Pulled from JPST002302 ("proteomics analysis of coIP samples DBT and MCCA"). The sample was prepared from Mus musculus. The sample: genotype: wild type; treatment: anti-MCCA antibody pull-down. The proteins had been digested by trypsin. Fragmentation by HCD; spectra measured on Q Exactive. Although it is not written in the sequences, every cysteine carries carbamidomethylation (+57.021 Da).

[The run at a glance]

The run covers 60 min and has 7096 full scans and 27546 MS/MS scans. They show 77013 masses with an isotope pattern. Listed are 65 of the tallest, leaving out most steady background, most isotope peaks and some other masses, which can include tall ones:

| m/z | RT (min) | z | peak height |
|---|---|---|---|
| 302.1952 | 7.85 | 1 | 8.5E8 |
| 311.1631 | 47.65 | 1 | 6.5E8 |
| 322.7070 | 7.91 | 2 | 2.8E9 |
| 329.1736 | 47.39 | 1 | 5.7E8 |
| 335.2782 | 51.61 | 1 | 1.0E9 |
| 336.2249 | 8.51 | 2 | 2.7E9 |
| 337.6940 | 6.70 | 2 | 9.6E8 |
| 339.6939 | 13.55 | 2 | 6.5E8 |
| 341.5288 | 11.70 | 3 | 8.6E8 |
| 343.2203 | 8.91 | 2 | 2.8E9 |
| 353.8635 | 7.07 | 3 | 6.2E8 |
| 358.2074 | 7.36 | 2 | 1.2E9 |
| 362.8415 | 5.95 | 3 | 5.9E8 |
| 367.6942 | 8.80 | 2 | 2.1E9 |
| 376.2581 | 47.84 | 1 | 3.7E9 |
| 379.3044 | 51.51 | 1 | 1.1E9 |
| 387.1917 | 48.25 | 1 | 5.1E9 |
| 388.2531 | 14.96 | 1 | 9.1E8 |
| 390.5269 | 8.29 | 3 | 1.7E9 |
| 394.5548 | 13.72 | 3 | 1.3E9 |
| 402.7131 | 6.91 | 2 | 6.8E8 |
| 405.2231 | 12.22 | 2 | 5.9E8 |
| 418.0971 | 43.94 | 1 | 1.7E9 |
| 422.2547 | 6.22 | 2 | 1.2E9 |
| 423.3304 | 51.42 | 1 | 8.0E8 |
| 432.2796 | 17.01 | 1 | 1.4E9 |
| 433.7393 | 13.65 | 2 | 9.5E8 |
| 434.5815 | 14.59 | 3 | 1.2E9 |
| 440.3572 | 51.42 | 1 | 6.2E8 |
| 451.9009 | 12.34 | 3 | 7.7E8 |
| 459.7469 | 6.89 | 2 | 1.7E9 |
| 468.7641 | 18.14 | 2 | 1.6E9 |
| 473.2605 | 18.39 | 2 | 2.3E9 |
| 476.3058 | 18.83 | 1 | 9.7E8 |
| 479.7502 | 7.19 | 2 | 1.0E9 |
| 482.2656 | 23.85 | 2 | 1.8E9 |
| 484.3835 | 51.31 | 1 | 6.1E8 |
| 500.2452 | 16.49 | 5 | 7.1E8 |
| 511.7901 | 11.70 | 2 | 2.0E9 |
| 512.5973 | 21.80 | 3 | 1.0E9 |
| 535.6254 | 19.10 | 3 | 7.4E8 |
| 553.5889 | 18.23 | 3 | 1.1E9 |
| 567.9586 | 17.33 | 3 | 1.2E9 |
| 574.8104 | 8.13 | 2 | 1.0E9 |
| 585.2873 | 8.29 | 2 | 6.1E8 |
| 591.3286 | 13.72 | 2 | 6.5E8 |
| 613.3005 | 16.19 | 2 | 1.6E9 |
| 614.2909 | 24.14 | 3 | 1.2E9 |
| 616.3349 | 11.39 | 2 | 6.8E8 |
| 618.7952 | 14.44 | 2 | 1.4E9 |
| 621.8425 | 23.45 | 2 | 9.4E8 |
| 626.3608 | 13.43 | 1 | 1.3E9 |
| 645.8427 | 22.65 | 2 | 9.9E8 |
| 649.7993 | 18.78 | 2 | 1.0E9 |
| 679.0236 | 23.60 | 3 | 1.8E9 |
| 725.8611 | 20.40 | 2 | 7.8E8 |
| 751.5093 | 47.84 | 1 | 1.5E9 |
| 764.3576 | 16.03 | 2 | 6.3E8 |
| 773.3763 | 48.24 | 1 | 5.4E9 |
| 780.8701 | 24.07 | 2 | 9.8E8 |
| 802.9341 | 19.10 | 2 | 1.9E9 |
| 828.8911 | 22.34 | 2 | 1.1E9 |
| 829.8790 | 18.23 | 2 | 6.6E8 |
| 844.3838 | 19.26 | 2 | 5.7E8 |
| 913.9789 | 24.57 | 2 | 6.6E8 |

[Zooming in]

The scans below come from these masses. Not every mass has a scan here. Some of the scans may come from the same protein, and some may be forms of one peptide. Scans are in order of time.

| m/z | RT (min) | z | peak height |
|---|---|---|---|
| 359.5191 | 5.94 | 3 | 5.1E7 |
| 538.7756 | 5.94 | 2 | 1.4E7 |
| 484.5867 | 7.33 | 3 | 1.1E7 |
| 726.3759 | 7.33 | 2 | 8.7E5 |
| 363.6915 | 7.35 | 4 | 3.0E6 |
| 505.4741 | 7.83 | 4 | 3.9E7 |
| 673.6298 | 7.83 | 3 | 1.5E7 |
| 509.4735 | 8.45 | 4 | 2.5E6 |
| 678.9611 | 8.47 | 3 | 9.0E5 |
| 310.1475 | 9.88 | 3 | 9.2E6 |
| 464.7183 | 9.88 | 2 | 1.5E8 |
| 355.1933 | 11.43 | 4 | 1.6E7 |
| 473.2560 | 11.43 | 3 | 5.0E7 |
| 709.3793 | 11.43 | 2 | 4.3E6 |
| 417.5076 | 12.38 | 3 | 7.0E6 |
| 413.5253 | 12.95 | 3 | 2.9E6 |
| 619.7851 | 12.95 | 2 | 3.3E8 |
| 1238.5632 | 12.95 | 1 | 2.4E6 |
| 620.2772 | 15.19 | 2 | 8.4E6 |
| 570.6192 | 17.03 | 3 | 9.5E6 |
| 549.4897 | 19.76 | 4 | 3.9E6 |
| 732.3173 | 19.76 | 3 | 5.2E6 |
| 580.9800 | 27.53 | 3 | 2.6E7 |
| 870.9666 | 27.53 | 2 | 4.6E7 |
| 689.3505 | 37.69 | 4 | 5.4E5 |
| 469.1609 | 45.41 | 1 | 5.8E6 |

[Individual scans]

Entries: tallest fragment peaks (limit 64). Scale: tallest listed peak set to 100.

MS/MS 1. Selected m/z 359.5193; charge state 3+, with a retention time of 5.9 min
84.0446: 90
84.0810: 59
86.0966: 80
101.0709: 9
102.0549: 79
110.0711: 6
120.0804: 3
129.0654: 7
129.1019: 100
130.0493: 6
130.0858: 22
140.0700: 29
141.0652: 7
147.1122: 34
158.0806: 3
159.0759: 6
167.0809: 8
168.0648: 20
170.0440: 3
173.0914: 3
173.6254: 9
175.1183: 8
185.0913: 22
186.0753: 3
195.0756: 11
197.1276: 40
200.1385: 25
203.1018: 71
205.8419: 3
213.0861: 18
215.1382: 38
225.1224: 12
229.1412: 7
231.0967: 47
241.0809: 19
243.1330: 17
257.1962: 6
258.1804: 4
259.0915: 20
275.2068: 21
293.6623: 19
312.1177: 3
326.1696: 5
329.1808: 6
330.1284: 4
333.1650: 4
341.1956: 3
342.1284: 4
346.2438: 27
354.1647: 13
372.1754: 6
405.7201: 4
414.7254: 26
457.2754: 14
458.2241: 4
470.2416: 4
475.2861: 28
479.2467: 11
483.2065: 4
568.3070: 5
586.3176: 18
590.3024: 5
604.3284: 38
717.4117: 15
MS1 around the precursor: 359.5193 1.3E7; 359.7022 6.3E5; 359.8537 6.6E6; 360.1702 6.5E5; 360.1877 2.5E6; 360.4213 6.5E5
Best match: TEELEEAKK
P(correct): 99%
Protein: Myosin-6 (Myh6, Q02566) (or a close relative)
Fragment matches:
- 84.04: imm E-H2O
- 84.08: imm K-NH3
- 86.10: imm L/I
- 102.05: imm E
- 129.10: y1-H2O
- 130.09: y1-NH3
- 147.11: y1
- 173.63: y3^2+
- 200.14: internal AK
- 203.10: a2
- 213.09: b2-H2O
- 215.14: internal EL-CO
- 225.12: internal EL-H2O
- 229.14: y4-H2O^2+
- 231.10: b2
- 241.08: internal EE-H2O
- 243.13: internal EL
- 257.20: y2-H2O
- 258.18: y2-NH3
- 259.09: internal EE
- 275.21: y2
- 293.66: y5-H2O^2+
- 312.12: internal EEA-H2O
- 329.18: internal EAK
- 330.13: internal EEA
- 342.13: b3-H2O
- 346.24: y3
- 354.16: internal EEL-H2O
- 372.18: internal EEL
- 414.73: y7-H2O^2+
- 457.28: y4-H2O
- 458.22: internal EEAK
- 475.29: y4
- 479.25: y8-H2O^2+
- 586.32: y5-H2O
- 604.33: y5
- 717.41: y6

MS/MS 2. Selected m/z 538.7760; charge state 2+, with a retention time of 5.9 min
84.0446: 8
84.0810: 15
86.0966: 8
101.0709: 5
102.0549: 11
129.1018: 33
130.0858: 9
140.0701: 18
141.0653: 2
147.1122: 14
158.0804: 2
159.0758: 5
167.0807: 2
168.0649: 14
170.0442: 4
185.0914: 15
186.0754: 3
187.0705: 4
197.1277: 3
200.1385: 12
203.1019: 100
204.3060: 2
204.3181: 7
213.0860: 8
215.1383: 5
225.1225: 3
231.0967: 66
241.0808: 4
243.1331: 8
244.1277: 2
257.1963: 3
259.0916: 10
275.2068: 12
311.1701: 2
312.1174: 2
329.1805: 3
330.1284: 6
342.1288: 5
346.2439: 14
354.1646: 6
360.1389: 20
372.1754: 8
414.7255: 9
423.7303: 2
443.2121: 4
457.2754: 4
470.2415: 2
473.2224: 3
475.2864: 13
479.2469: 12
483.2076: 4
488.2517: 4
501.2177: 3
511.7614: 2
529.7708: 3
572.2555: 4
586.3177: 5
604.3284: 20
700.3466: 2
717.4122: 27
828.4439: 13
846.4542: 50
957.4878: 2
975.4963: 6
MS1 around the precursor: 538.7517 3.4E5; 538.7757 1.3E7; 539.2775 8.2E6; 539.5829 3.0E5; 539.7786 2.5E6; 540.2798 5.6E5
The same neutral mass as scan 1, at another charge and at about the same time. The peaks in common include that scan's b2, y1, y2, y3, y4, y5 and y6.
Best match: TEELEEAKK
P(correct): 99%
Protein: Myosin-6 (Myh6, Q02566) (or a close relative)
Fragment matches:
- 84.04: imm E-H2O
- 84.08: imm K-NH3
- 86.10: imm L/I
- 102.05: imm E
- 129.10: y1-H2O
- 130.09: y1-NH3
- 147.11: y1
- 200.14: internal AK
- 203.10: a2
- 213.09: b2-H2O
- 215.14: internal EL-CO
- 225.12: internal EL-H2O
- 231.10: b2
- 241.08: internal EE-H2O
- 243.13: internal EL
- 257.20: y2-H2O
- 259.09: internal EE
- 275.21: y2
- 311.17: internal EAK-H2O
- 312.12: internal EEA-H2O
- 329.18: internal EAK
- 330.13: internal EEA
- 342.13: b3-H2O
- 346.24: y3
- 354.16: internal EEL-H2O
- 360.14: b3
- 372.18: internal EEL
- 414.73: y7-H2O^2+
- 423.73: y7^2+
- 443.21: internal LEEA
- 457.28: y4-H2O
- 473.22: b4
- 475.29: y4
- 479.25: y8-H2O^2+
- 488.25: y8^2+
- 501.22: internal EELE
- 529.77: parent-H2O^2+
- 586.32: y5-H2O
- 604.33: y5
- 717.41: y6
- 828.44: y7-H2O
- 846.45: y7
- 957.49: y8-H2O
- 975.50: y8

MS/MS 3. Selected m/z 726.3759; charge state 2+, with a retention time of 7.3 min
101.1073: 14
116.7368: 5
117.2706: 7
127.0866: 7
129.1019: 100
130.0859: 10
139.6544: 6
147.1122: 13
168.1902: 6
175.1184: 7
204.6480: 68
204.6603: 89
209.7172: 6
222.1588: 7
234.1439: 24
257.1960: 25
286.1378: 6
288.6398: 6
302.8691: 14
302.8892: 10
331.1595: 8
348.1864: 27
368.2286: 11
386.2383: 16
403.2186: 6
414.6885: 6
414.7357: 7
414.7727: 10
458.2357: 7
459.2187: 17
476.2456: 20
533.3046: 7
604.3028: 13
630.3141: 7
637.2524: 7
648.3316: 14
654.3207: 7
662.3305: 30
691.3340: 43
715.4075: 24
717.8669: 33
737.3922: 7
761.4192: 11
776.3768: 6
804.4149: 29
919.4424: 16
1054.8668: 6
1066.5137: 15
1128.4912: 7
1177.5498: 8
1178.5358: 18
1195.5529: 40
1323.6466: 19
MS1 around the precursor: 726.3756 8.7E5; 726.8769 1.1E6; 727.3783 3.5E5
Best match: KKEFDISQQNSK
P(correct): 99%
Protein: Myosin-6 (Myh6, Q02566)
Fragment matches:
- 101.11: a1
- 129.10: y1-H2O
- 130.09: y1-NH3
- 147.11: y1
- 234.14: y2
- 257.20: b2
- 331.16: y3-NH3
- 348.19: y3
- 368.23: b3-H2O
- 386.24: b3
- 458.24: y4-H2O
- 459.22: y4-NH3
- 476.25: y4
- 533.30: b4
- 604.30: y5
- 648.33: b5
- 662.33: y11^2+
- 691.33: y6
- 717.87: parent-NH3^2+
- 761.42: b6
- 804.41: y7
- 919.44: y8
- 1066.51: y9
- 1177.55: y10-H2O
- 1178.54: y10-NH3
- 1195.55: y10
- 1323.65: y11

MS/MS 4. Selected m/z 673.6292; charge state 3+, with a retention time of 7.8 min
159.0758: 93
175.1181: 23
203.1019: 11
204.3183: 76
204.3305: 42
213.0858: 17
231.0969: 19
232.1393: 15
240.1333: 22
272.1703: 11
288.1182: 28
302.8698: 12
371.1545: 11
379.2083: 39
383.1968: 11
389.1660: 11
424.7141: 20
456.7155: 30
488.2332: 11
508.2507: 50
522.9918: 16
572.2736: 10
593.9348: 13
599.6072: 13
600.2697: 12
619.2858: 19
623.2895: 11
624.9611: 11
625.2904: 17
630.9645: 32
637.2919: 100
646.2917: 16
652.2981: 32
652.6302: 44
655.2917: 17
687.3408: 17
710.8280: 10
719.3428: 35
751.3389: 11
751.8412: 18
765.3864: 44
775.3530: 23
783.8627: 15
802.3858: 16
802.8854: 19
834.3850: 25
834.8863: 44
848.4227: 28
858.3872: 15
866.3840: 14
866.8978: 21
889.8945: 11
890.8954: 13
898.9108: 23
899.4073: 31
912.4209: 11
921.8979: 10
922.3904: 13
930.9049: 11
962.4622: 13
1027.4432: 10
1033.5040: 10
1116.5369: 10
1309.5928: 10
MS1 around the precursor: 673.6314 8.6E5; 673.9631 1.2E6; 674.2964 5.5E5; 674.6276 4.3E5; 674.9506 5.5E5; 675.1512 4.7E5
Best match: SAETEKEM(+15.99)ANM(+15.99)KEEFGR
P(correct): 99%
Protein: Myosin-6 (Myh6, Q02566)
Fragment matches:
- 159.08: b2
- 175.12: y1
- 203.10: internal ET-CO
- 213.09: internal ET-H2O
- 231.10: internal ET
- 232.14: y2
- 288.12: b3
- 371.15: b4-H2O
- 379.21: y3
- 383.20: y6^2+
- 389.17: b4
- 424.71: y7-CH4SO^2+
- 456.72: y7^2+
- 488.23: internal ETEK
- 508.25: y4
- 619.29: y5-H2O
- 637.29: y5
- 652.30: parent-CH4SO^3+
- 652.63: parent-CH4SO^3+ 13C
- 719.34: y12-CH4SO^2+
- 751.34: y12^2+
- 751.84: y12^2+ 13C
- 765.39: y6
- 834.39: y14-CH4SO^2+
- 834.89: y14-CH4SO^2+ 13C
- 848.42: y7-CH4SO
- 866.38: y14^2+
- 898.91: y15-CH4SO^2+
- 899.41: y15-CH4SO^2+ 13C
- 912.42: y7
- 921.90: y15-H2O^2+
- 930.90: y15^2+
- 962.46: y8-CH4SO
- 1033.50: y9-CH4SO

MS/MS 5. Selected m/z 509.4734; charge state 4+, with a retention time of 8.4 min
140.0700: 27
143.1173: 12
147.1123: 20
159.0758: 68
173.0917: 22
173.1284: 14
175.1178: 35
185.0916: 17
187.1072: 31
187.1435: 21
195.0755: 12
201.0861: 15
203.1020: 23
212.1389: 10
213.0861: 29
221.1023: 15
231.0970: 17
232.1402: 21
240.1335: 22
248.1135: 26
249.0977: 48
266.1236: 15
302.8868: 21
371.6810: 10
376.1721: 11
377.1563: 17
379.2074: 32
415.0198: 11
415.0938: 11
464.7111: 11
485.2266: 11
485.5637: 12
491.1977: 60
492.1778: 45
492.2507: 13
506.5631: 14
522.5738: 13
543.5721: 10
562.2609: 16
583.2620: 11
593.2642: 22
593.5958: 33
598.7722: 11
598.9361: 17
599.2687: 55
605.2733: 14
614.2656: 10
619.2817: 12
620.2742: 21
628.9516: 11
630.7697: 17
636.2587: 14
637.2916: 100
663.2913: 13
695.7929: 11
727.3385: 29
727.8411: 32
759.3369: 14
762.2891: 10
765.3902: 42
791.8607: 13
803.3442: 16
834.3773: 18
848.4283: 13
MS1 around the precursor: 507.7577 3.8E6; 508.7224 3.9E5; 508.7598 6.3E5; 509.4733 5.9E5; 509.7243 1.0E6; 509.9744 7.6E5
Relative to scan 4, the neutral mass is about 16.00 Da heavier. Shared peaks include scan 4's b2, y1, y2, y3, y5 and y6. Shifted by that mass, divided by the ion's charge: scan 4's y7^2+ to 464.71, y12^2+ to 759.34.
Best match: SAETEKEM(+15.99)ANM(+31.99)KEEFGR
P(correct): 90%
Protein: Myosin-6 (Myh6, Q02566)
Fragment matches:
- 159.08: b2
- 175.12: y1
- 232.14: y2
- 379.21: y3
- 464.71: y7^2+
- 506.56: y12^3+
- 583.26: y14^3+
- 598.77: y10-CH4SO^2+
- 619.28: y5-H2O
- 630.77: y10^2+
- 637.29: y5
- 727.34: y12-CH4SO^2+
- 727.84: y12-CH4SO^2+ 13C
- 759.34: y12^2+
- 765.39: y6

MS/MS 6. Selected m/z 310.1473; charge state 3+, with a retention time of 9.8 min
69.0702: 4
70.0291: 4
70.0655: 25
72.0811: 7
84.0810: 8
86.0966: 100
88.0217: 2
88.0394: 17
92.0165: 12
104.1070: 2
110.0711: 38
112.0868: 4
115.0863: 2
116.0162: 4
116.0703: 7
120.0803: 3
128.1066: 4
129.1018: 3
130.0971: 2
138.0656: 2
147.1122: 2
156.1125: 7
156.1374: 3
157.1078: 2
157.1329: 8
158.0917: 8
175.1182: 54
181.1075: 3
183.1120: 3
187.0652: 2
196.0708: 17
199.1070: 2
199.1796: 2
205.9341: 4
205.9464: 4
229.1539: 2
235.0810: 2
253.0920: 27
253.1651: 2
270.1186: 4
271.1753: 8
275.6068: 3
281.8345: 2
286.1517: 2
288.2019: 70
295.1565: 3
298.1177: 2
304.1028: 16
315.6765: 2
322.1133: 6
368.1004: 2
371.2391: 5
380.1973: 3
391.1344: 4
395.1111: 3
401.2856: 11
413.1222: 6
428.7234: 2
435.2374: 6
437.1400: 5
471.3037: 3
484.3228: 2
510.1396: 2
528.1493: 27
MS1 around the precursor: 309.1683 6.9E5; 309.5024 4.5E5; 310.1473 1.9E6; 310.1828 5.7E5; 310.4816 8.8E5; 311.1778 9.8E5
Best match: HDCDLLR
P(correct): 99%
Protein: Myosin-6 (Myh6, Q02566) (or a close relative)
Fragment matches:
- 86.10: imm L/I
- 88.04: imm D
- 110.07: imm H
- 112.09: imm R-NH3
- 157.11: y1-H2O
- 158.09: y1-NH3
- 175.12: y1
- 235.08: b2-H2O
- 253.09: b2
- 271.18: y2-NH3
- 288.20: y2
- 395.11: b3-H2O
- 401.29: y3
- 413.12: b3
- 510.14: b4-H2O
- 528.15: b4

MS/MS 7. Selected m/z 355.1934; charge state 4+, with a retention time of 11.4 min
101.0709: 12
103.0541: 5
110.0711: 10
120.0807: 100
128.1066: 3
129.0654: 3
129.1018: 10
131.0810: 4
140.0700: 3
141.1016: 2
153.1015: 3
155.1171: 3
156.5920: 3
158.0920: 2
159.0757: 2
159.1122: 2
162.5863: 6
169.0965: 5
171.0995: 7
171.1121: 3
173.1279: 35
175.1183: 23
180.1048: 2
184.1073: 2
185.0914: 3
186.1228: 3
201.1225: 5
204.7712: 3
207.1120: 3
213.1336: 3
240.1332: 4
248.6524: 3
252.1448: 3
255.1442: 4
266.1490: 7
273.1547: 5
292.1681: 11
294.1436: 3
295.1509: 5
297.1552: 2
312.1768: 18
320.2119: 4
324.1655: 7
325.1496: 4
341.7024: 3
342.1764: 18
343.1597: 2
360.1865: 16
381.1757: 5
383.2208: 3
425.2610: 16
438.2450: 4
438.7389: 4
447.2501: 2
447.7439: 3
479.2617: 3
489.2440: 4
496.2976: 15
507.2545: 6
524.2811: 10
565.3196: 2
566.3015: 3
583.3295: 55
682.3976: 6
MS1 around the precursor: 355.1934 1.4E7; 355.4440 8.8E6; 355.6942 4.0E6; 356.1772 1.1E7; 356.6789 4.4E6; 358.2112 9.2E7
Best match: KGSSFQTVSALHR
P(correct): 99%
Protein: Myosin-6 (Myh6, Q02566) (or a close relative)
Fragment matches:
- 101.07: imm Q
- 110.07: imm H
- 120.08: imm F
- 131.08: internal SA-CO
- 156.59: y2^2+
- 158.09: y1-NH3
- 159.08: internal SA
- 169.10: b2-NH3
- 173.13: internal TV-CO
- 175.12: y1
- 186.12: b2
- 201.12: internal TV
- 213.13: y3^2+
- 248.65: y4^2+
- 255.14: b3-H2O
- 273.15: b3
- 292.17: y5^2+
- 295.15: y2-NH3
- 312.18: y2
- 341.70: y6^2+
- 342.18: b4-H2O
- 343.16: b4-NH3
- 360.19: b4
- 383.22: y7-H2O^2+
- 425.26: y3
- 447.25: y8-H2O^2+
- 447.74: y8-NH3^2+
- 479.26: a5
- 489.24: b5-H2O
- 496.30: y4
- 507.25: b5
- 565.32: y5-H2O
- 566.30: y5-NH3
- 583.33: y5
- 682.40: y6

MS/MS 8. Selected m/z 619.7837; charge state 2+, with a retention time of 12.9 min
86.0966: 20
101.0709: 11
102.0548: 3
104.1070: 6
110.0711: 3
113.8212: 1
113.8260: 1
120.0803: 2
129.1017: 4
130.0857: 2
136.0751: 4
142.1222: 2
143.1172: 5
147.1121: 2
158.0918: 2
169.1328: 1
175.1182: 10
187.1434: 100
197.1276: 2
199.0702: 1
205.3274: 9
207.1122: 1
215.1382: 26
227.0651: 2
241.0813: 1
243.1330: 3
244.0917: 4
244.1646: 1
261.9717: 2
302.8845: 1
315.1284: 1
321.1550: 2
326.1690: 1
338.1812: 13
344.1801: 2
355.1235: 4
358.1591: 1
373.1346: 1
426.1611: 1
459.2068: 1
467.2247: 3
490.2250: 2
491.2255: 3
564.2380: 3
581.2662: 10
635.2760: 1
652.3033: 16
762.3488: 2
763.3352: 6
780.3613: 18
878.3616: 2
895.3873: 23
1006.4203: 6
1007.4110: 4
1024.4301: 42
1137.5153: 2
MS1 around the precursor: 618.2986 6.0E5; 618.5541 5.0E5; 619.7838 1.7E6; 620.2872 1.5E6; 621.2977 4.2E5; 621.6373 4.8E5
Best match: TLEDQANEYR
P(correct): 99%
Protein: Myosin-6 (Myh6, Q02566)
Fragment matches:
- 86.10: imm L/I
- 101.07: imm Q
- 102.05: imm E
- 136.08: imm Y
- 158.09: y1-NH3
- 175.12: y1
- 187.14: a2
- 197.13: b2-H2O
- 215.14: b2
- 243.13: internal LE
- 244.09: internal DQ
- 315.13: internal DQA
- 321.16: y2-NH3
- 326.17: b3-H2O
- 338.18: y2
- 344.18: b3
- 355.12: internal EDQ-H2O
- 358.16: internal LED
- 373.13: internal EDQ
- 459.21: b4
- 467.22: y3
- 564.24: y4-NH3
- 581.27: y4
- 635.28: y5-NH3
- 652.30: y5
- 762.35: y6-H2O
- 763.34: y6-NH3
- 780.36: y6
- 878.36: y7-NH3
- 895.39: y7
- 1006.42: y8-H2O
- 1007.41: y8-NH3
- 1024.43: y8
- 1137.52: y9

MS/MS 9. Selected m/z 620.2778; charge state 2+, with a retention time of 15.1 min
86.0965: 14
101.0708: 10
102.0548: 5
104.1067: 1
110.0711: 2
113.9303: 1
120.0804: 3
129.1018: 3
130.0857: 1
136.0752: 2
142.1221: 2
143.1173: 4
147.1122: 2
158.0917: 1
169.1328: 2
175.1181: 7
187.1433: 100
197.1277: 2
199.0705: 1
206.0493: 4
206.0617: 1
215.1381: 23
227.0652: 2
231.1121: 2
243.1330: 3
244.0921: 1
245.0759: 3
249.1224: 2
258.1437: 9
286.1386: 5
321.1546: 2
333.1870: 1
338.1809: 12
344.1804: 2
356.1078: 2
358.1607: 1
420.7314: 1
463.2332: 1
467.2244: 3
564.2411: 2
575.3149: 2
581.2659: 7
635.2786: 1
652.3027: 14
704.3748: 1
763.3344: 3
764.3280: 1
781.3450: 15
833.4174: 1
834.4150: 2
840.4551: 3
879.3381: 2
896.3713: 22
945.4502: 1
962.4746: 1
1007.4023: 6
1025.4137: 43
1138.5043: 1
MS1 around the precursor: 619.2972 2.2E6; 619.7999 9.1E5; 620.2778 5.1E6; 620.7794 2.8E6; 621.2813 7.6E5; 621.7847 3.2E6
Relative to scan 8, this peptide measures about 0.99 Da heavier. Recurring here: scan 8's b2, b3, y1, y2, y3, y4 and y5. Shifted by that mass: scan 8's y6 to 781.35, y7 to 896.37, y8 to 1025.41, y9 to 1138.50.
Best match: TLEDQ(+0.98)ANEYR
P(correct): 99%
Protein: Myosin-6 (Myh6, Q02566)
Fragment matches:
- 86.10: imm L/I
- 102.05: imm E
- 136.08: imm Y
- 158.09: y1-NH3
- 175.12: y1
- 187.14: a2
- 197.13: b2-H2O
- 215.14: b2
- 227.07: internal ED-H2O
- 243.13: internal LE
- 244.09: internal NE
- 245.08: internal ED
- 321.15: y2-NH3
- 338.18: y2
- 344.18: b3
- 358.16: internal LED
- 467.22: y3
- 564.24: y4-NH3
- 581.27: y4
- 635.28: y5-NH3
- 652.30: y5
- 763.33: y6-H2O
- 781.35: y6
- 879.34: y7-NH3
- 896.37: y7
- 1007.40: y8-H2O
- 1025.41: y8
- 1138.50: y9

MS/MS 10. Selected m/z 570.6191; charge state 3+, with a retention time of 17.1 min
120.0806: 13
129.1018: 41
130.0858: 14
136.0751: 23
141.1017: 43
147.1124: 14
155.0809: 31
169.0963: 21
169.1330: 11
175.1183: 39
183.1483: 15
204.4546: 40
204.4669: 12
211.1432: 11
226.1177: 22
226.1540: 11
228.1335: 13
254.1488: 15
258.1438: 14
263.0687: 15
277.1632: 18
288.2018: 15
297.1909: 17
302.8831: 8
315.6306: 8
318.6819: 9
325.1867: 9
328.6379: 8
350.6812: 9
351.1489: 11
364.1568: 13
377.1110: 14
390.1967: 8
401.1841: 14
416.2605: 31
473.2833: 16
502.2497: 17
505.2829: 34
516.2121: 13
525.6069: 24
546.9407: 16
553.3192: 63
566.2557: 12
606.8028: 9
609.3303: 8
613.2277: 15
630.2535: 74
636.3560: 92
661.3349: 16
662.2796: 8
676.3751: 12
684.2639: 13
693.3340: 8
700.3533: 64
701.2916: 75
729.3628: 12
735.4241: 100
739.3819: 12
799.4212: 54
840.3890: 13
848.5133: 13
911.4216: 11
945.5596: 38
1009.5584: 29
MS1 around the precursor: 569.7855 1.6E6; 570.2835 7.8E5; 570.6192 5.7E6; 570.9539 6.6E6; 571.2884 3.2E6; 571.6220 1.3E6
Best match: APGVM(+15.99)DNPLVM(+15.99)HQLR
P(correct): 99%
Protein: Myosin-6 (Myh6, Q02566)
Fragment matches:
- 141.10: a2
- 169.10: b2
- 175.12: y1
- 226.12: b3
- 254.15: internal PGV
- 277.16: y4^2+
- 288.20: y2
- 297.19: a4
- 318.68: y5-CH4SO^2+
- 325.19: b4
- 350.68: y5^2+
- 377.11: internal M(+15.99)DN
- 401.18: internal PGVM(+15.99)
- 416.26: y3
- 473.28: y8-CH4SO^2+
- 505.28: y8^2+
- 516.21: internal PGVM(+15.99)D
- 546.94: y14^3+
- 553.32: y4
- 630.25: internal PGVM(+15.99)DN
- 636.36: y5-CH4SO
- 661.33: y11-CH4SO^2+
- 684.26: b7-NH3
- 693.33: y11^2+
- 700.35: y5
- 701.29: b7
- 735.42: y6-CH4SO
- 799.42: y6
- 848.51: y7-CH4SO
- 911.42: b9
- 945.56: y8-CH4SO
- 1009.56: y8

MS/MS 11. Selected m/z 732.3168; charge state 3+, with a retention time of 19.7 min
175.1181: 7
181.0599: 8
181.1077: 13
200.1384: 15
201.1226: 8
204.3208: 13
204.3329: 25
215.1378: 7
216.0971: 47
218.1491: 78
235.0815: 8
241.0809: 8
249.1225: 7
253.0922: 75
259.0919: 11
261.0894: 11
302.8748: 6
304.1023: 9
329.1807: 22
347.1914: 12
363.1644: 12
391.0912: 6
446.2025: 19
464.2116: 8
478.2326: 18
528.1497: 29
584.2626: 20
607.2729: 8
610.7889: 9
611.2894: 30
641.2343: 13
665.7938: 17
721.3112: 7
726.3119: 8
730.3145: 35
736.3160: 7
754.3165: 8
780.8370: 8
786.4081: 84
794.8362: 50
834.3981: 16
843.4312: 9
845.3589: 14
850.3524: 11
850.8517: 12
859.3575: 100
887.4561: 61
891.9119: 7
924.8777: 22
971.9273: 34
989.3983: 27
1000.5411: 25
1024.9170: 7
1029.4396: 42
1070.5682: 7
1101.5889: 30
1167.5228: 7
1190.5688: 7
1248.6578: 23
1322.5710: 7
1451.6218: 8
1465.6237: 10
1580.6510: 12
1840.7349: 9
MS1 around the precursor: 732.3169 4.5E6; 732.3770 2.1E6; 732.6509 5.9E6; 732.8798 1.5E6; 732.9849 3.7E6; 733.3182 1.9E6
Best match: HDCDLLREQYEEEMEAK
P(correct): 99%
Protein: Myosin-6 (Myh6, Q02566)
Fragment matches:
- 200.14: y2-H2O
- 201.12: y2-NH3
- 218.15: y2
- 235.08: b2-H2O
- 241.08: internal EE-H2O
- 253.09: b2
- 259.09: internal EE
- 261.09: internal EM
- 329.18: y3-H2O
- 347.19: y3
- 391.09: internal DCD
- 478.23: y4
- 528.15: b4
- 584.26: b9^2+
- 607.27: y5
- 641.23: b5
- 665.79: b10^2+
- 721.31: y11^2+
- 726.31: parent-H2O^3+
- 730.31: b11^2+
- 736.32: y6
- 754.32: b6
- 794.84: b12^2+
- 834.40: y13^2+
- 850.35: b13-H2O^2+
- 850.85: b13-NH3^2+
- 859.36: b13^2+
- 891.91: y14^2+
- 924.88: b14^2+
- 971.93: y15^2+
- 989.40: b15^2+
- 1024.92: b16^2+
- 1029.44: y16^2+
- 1167.52: b9
Apparently also in the isolation window: SQFTITPGSEQIR, charge 2, m/z 732.38; its peaks: y1 175.12, b2 216.10, b3 363.16, b4 464.21, y7 786.41, y8 887.46, y9 1000.54, y10 1101.59, y11 1248.66

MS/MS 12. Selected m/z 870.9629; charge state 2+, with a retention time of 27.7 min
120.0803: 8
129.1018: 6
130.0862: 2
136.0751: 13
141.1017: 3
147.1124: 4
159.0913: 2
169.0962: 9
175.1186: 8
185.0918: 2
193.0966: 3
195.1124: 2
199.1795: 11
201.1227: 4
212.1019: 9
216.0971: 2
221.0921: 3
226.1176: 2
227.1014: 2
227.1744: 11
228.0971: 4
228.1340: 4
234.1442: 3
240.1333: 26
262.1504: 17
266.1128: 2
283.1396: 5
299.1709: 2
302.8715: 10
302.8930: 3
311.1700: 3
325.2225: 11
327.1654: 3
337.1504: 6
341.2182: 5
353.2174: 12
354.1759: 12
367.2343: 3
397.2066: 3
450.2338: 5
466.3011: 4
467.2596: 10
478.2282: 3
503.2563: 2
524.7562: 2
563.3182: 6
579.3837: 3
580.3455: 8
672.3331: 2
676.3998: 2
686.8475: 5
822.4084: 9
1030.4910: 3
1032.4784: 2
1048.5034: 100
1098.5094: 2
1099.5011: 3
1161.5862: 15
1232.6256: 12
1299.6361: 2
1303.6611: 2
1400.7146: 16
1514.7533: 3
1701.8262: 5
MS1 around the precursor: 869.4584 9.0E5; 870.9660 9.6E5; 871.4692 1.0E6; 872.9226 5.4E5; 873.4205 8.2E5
Best match: ILNPAAIPEGQFIDSR
P(correct): 99%
Protein: Myosin-6 (Myh6, Q02566) (or a close relative)
Fragment matches:
- 120.08: imm F
- 141.10: internal PA-CO
- 169.10: internal PA
- 175.12: y1
- 199.18: a2
- 212.10: internal NP
- 227.10: internal PE
- 227.17: b2
- 228.13: internal LN
- 240.13: internal PAA
- 262.15: y2
- 283.14: internal NPA
- 341.22: b3
- 353.22: internal PAAI
- 354.18: internal NPAA
- 397.21: internal IPEG
- 524.76: y9^2+
- 563.32: b6-NH3
- 580.35: b6
- 672.33: internal PEGQFI
- 676.40: b7-NH3
- 822.41: y7
- 1030.49: y9-H2O
- 1048.50: y9
- 1161.59: y10
- 1232.63: y11
- 1303.66: y12
- 1400.71: y13
- 1514.75: y14

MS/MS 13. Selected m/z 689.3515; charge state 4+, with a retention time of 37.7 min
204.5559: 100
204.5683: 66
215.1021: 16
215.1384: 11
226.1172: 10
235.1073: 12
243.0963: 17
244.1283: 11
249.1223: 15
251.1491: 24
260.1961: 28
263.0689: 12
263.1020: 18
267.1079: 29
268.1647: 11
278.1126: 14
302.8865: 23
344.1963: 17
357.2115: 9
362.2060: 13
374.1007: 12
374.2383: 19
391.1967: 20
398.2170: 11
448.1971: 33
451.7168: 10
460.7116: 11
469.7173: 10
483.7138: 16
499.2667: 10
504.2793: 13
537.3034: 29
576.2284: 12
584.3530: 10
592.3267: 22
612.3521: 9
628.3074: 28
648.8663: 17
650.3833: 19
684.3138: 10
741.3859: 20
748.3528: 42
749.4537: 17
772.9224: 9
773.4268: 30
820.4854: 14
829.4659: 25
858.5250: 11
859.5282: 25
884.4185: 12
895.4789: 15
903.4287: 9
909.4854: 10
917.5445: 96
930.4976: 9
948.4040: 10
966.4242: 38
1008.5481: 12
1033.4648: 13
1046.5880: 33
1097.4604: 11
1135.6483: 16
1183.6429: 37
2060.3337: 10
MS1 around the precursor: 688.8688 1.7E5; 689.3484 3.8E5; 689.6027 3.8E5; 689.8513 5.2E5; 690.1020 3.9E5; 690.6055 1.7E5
Best match: FDKIEDM(+15.99)AMLTFLHEPAVLYNLK
P(correct): 99%
Protein: Myosin-6 (Myh6, Q02566) (or a close relative)
Fragment matches:
- 215.14: internal LT
- 235.11: a2
- 244.13: b4-NH3^2+
- 249.12: internal TF
- 251.15: internal LH
- 260.20: y2
- 263.07: internal DM(+15.99)
- 263.10: b2
- 267.11: internal HE
- 268.16: internal PAV
- 278.11: internal YN
- 344.20: internal LTF-H2O
- 357.21: y3-NH3
- 362.21: internal LTF
- 374.24: y3
- 391.20: b3
- 398.22: internal FLH
- 448.20: b7^2+
- 483.71: b8^2+
- 499.27: internal TFLH
- 504.28: b4
- 537.30: y4
- 592.33: y10^2+
- 648.87: y11^2+
- 650.38: y5
- 748.35: b6
- 749.45: y6
- 772.92: y13^2+
- 820.49: y7
- 829.47: y14^2+
- 917.54: y8
- 930.50: y16^2+
- 948.40: b8-H2O
- 966.42: b8
- 1033.46: b9-CH4SO
- 1046.59: y9
- 1097.46: b9
- 1183.64: y10

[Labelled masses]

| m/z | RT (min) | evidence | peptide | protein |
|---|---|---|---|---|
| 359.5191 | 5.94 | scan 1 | TEELEEAKK | Myh6 (or a close relative) |
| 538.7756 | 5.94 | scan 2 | TEELEEAKK | Myh6 (or a close relative) |
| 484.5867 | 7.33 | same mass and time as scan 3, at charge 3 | KKEFDISQQNSK | Myh6 |
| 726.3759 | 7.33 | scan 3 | KKEFDISQQNSK | Myh6 |
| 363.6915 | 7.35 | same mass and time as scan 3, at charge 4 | KKEFDISQQNSK | Myh6 |
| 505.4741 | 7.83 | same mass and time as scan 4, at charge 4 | SAETEKEM(+15.99)ANM(+15.99)KEEFGR | Myh6 |
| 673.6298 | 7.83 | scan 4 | SAETEKEM(+15.99)ANM(+15.99)KEEFGR | Myh6 |
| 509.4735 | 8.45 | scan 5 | SAETEKEM(+15.99)ANM(+31.99)KEEFGR | Myh6 |
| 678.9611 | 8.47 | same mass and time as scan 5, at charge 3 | SAETEKEM(+15.99)ANM(+31.99)KEEFGR | Myh6 |
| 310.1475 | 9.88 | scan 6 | HDCDLLR | Myh6 (or a close relative) |
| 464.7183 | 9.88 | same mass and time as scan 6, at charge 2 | HDCDLLR | Myh6 (or a close relative) |
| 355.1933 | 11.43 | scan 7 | KGSSFQTVSALHR | Myh6 (or a close relative) |
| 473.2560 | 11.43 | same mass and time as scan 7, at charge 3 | KGSSFQTVSALHR | Myh6 (or a close relative) |
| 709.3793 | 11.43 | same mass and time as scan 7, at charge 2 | KGSSFQTVSALHR | Myh6 (or a close relative) |
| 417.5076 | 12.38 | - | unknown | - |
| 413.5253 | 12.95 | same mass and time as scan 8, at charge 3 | TLEDQANEYR | Myh6 |
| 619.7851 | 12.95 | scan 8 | TLEDQANEYR | Myh6 |
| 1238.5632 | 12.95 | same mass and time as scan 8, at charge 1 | TLEDQANEYR | Myh6 |
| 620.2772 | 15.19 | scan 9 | TLEDQ(+0.98)ANEYR | Myh6 |
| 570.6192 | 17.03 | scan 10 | APGVM(+15.99)DNPLVM(+15.99)HQLR | Myh6 |
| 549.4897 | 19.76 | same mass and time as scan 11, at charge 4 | HDCDLLREQYEEEMEAK | Myh6 |
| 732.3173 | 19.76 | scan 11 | HDCDLLREQYEEEMEAK | Myh6 |
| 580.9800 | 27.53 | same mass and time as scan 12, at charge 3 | ILNPAAIPEGQFIDSR | Myh6 (or a close relative) |
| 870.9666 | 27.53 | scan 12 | ILNPAAIPEGQFIDSR | Myh6 (or a close relative) |
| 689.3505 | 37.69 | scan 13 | FDKIEDM(+15.99)AMLTFLHEPAVLYNLK | Myh6 (or a close relative) |
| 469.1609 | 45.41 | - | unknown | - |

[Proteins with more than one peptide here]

- Scans 1, 2, 3, 4, 5, 6, 7, 8, 9, 10, 11, 12 and 13: 10 peptides of Myosin-6 (Myh6, Q02566). These scans cover residues 84-106, 642-654, 682-696, 726-741, 844-860, 1084-1095, 1253-1262, 1340-1356 and 1385-1393 of its 1938 residues. 5 of the peptides could also come from a close relative.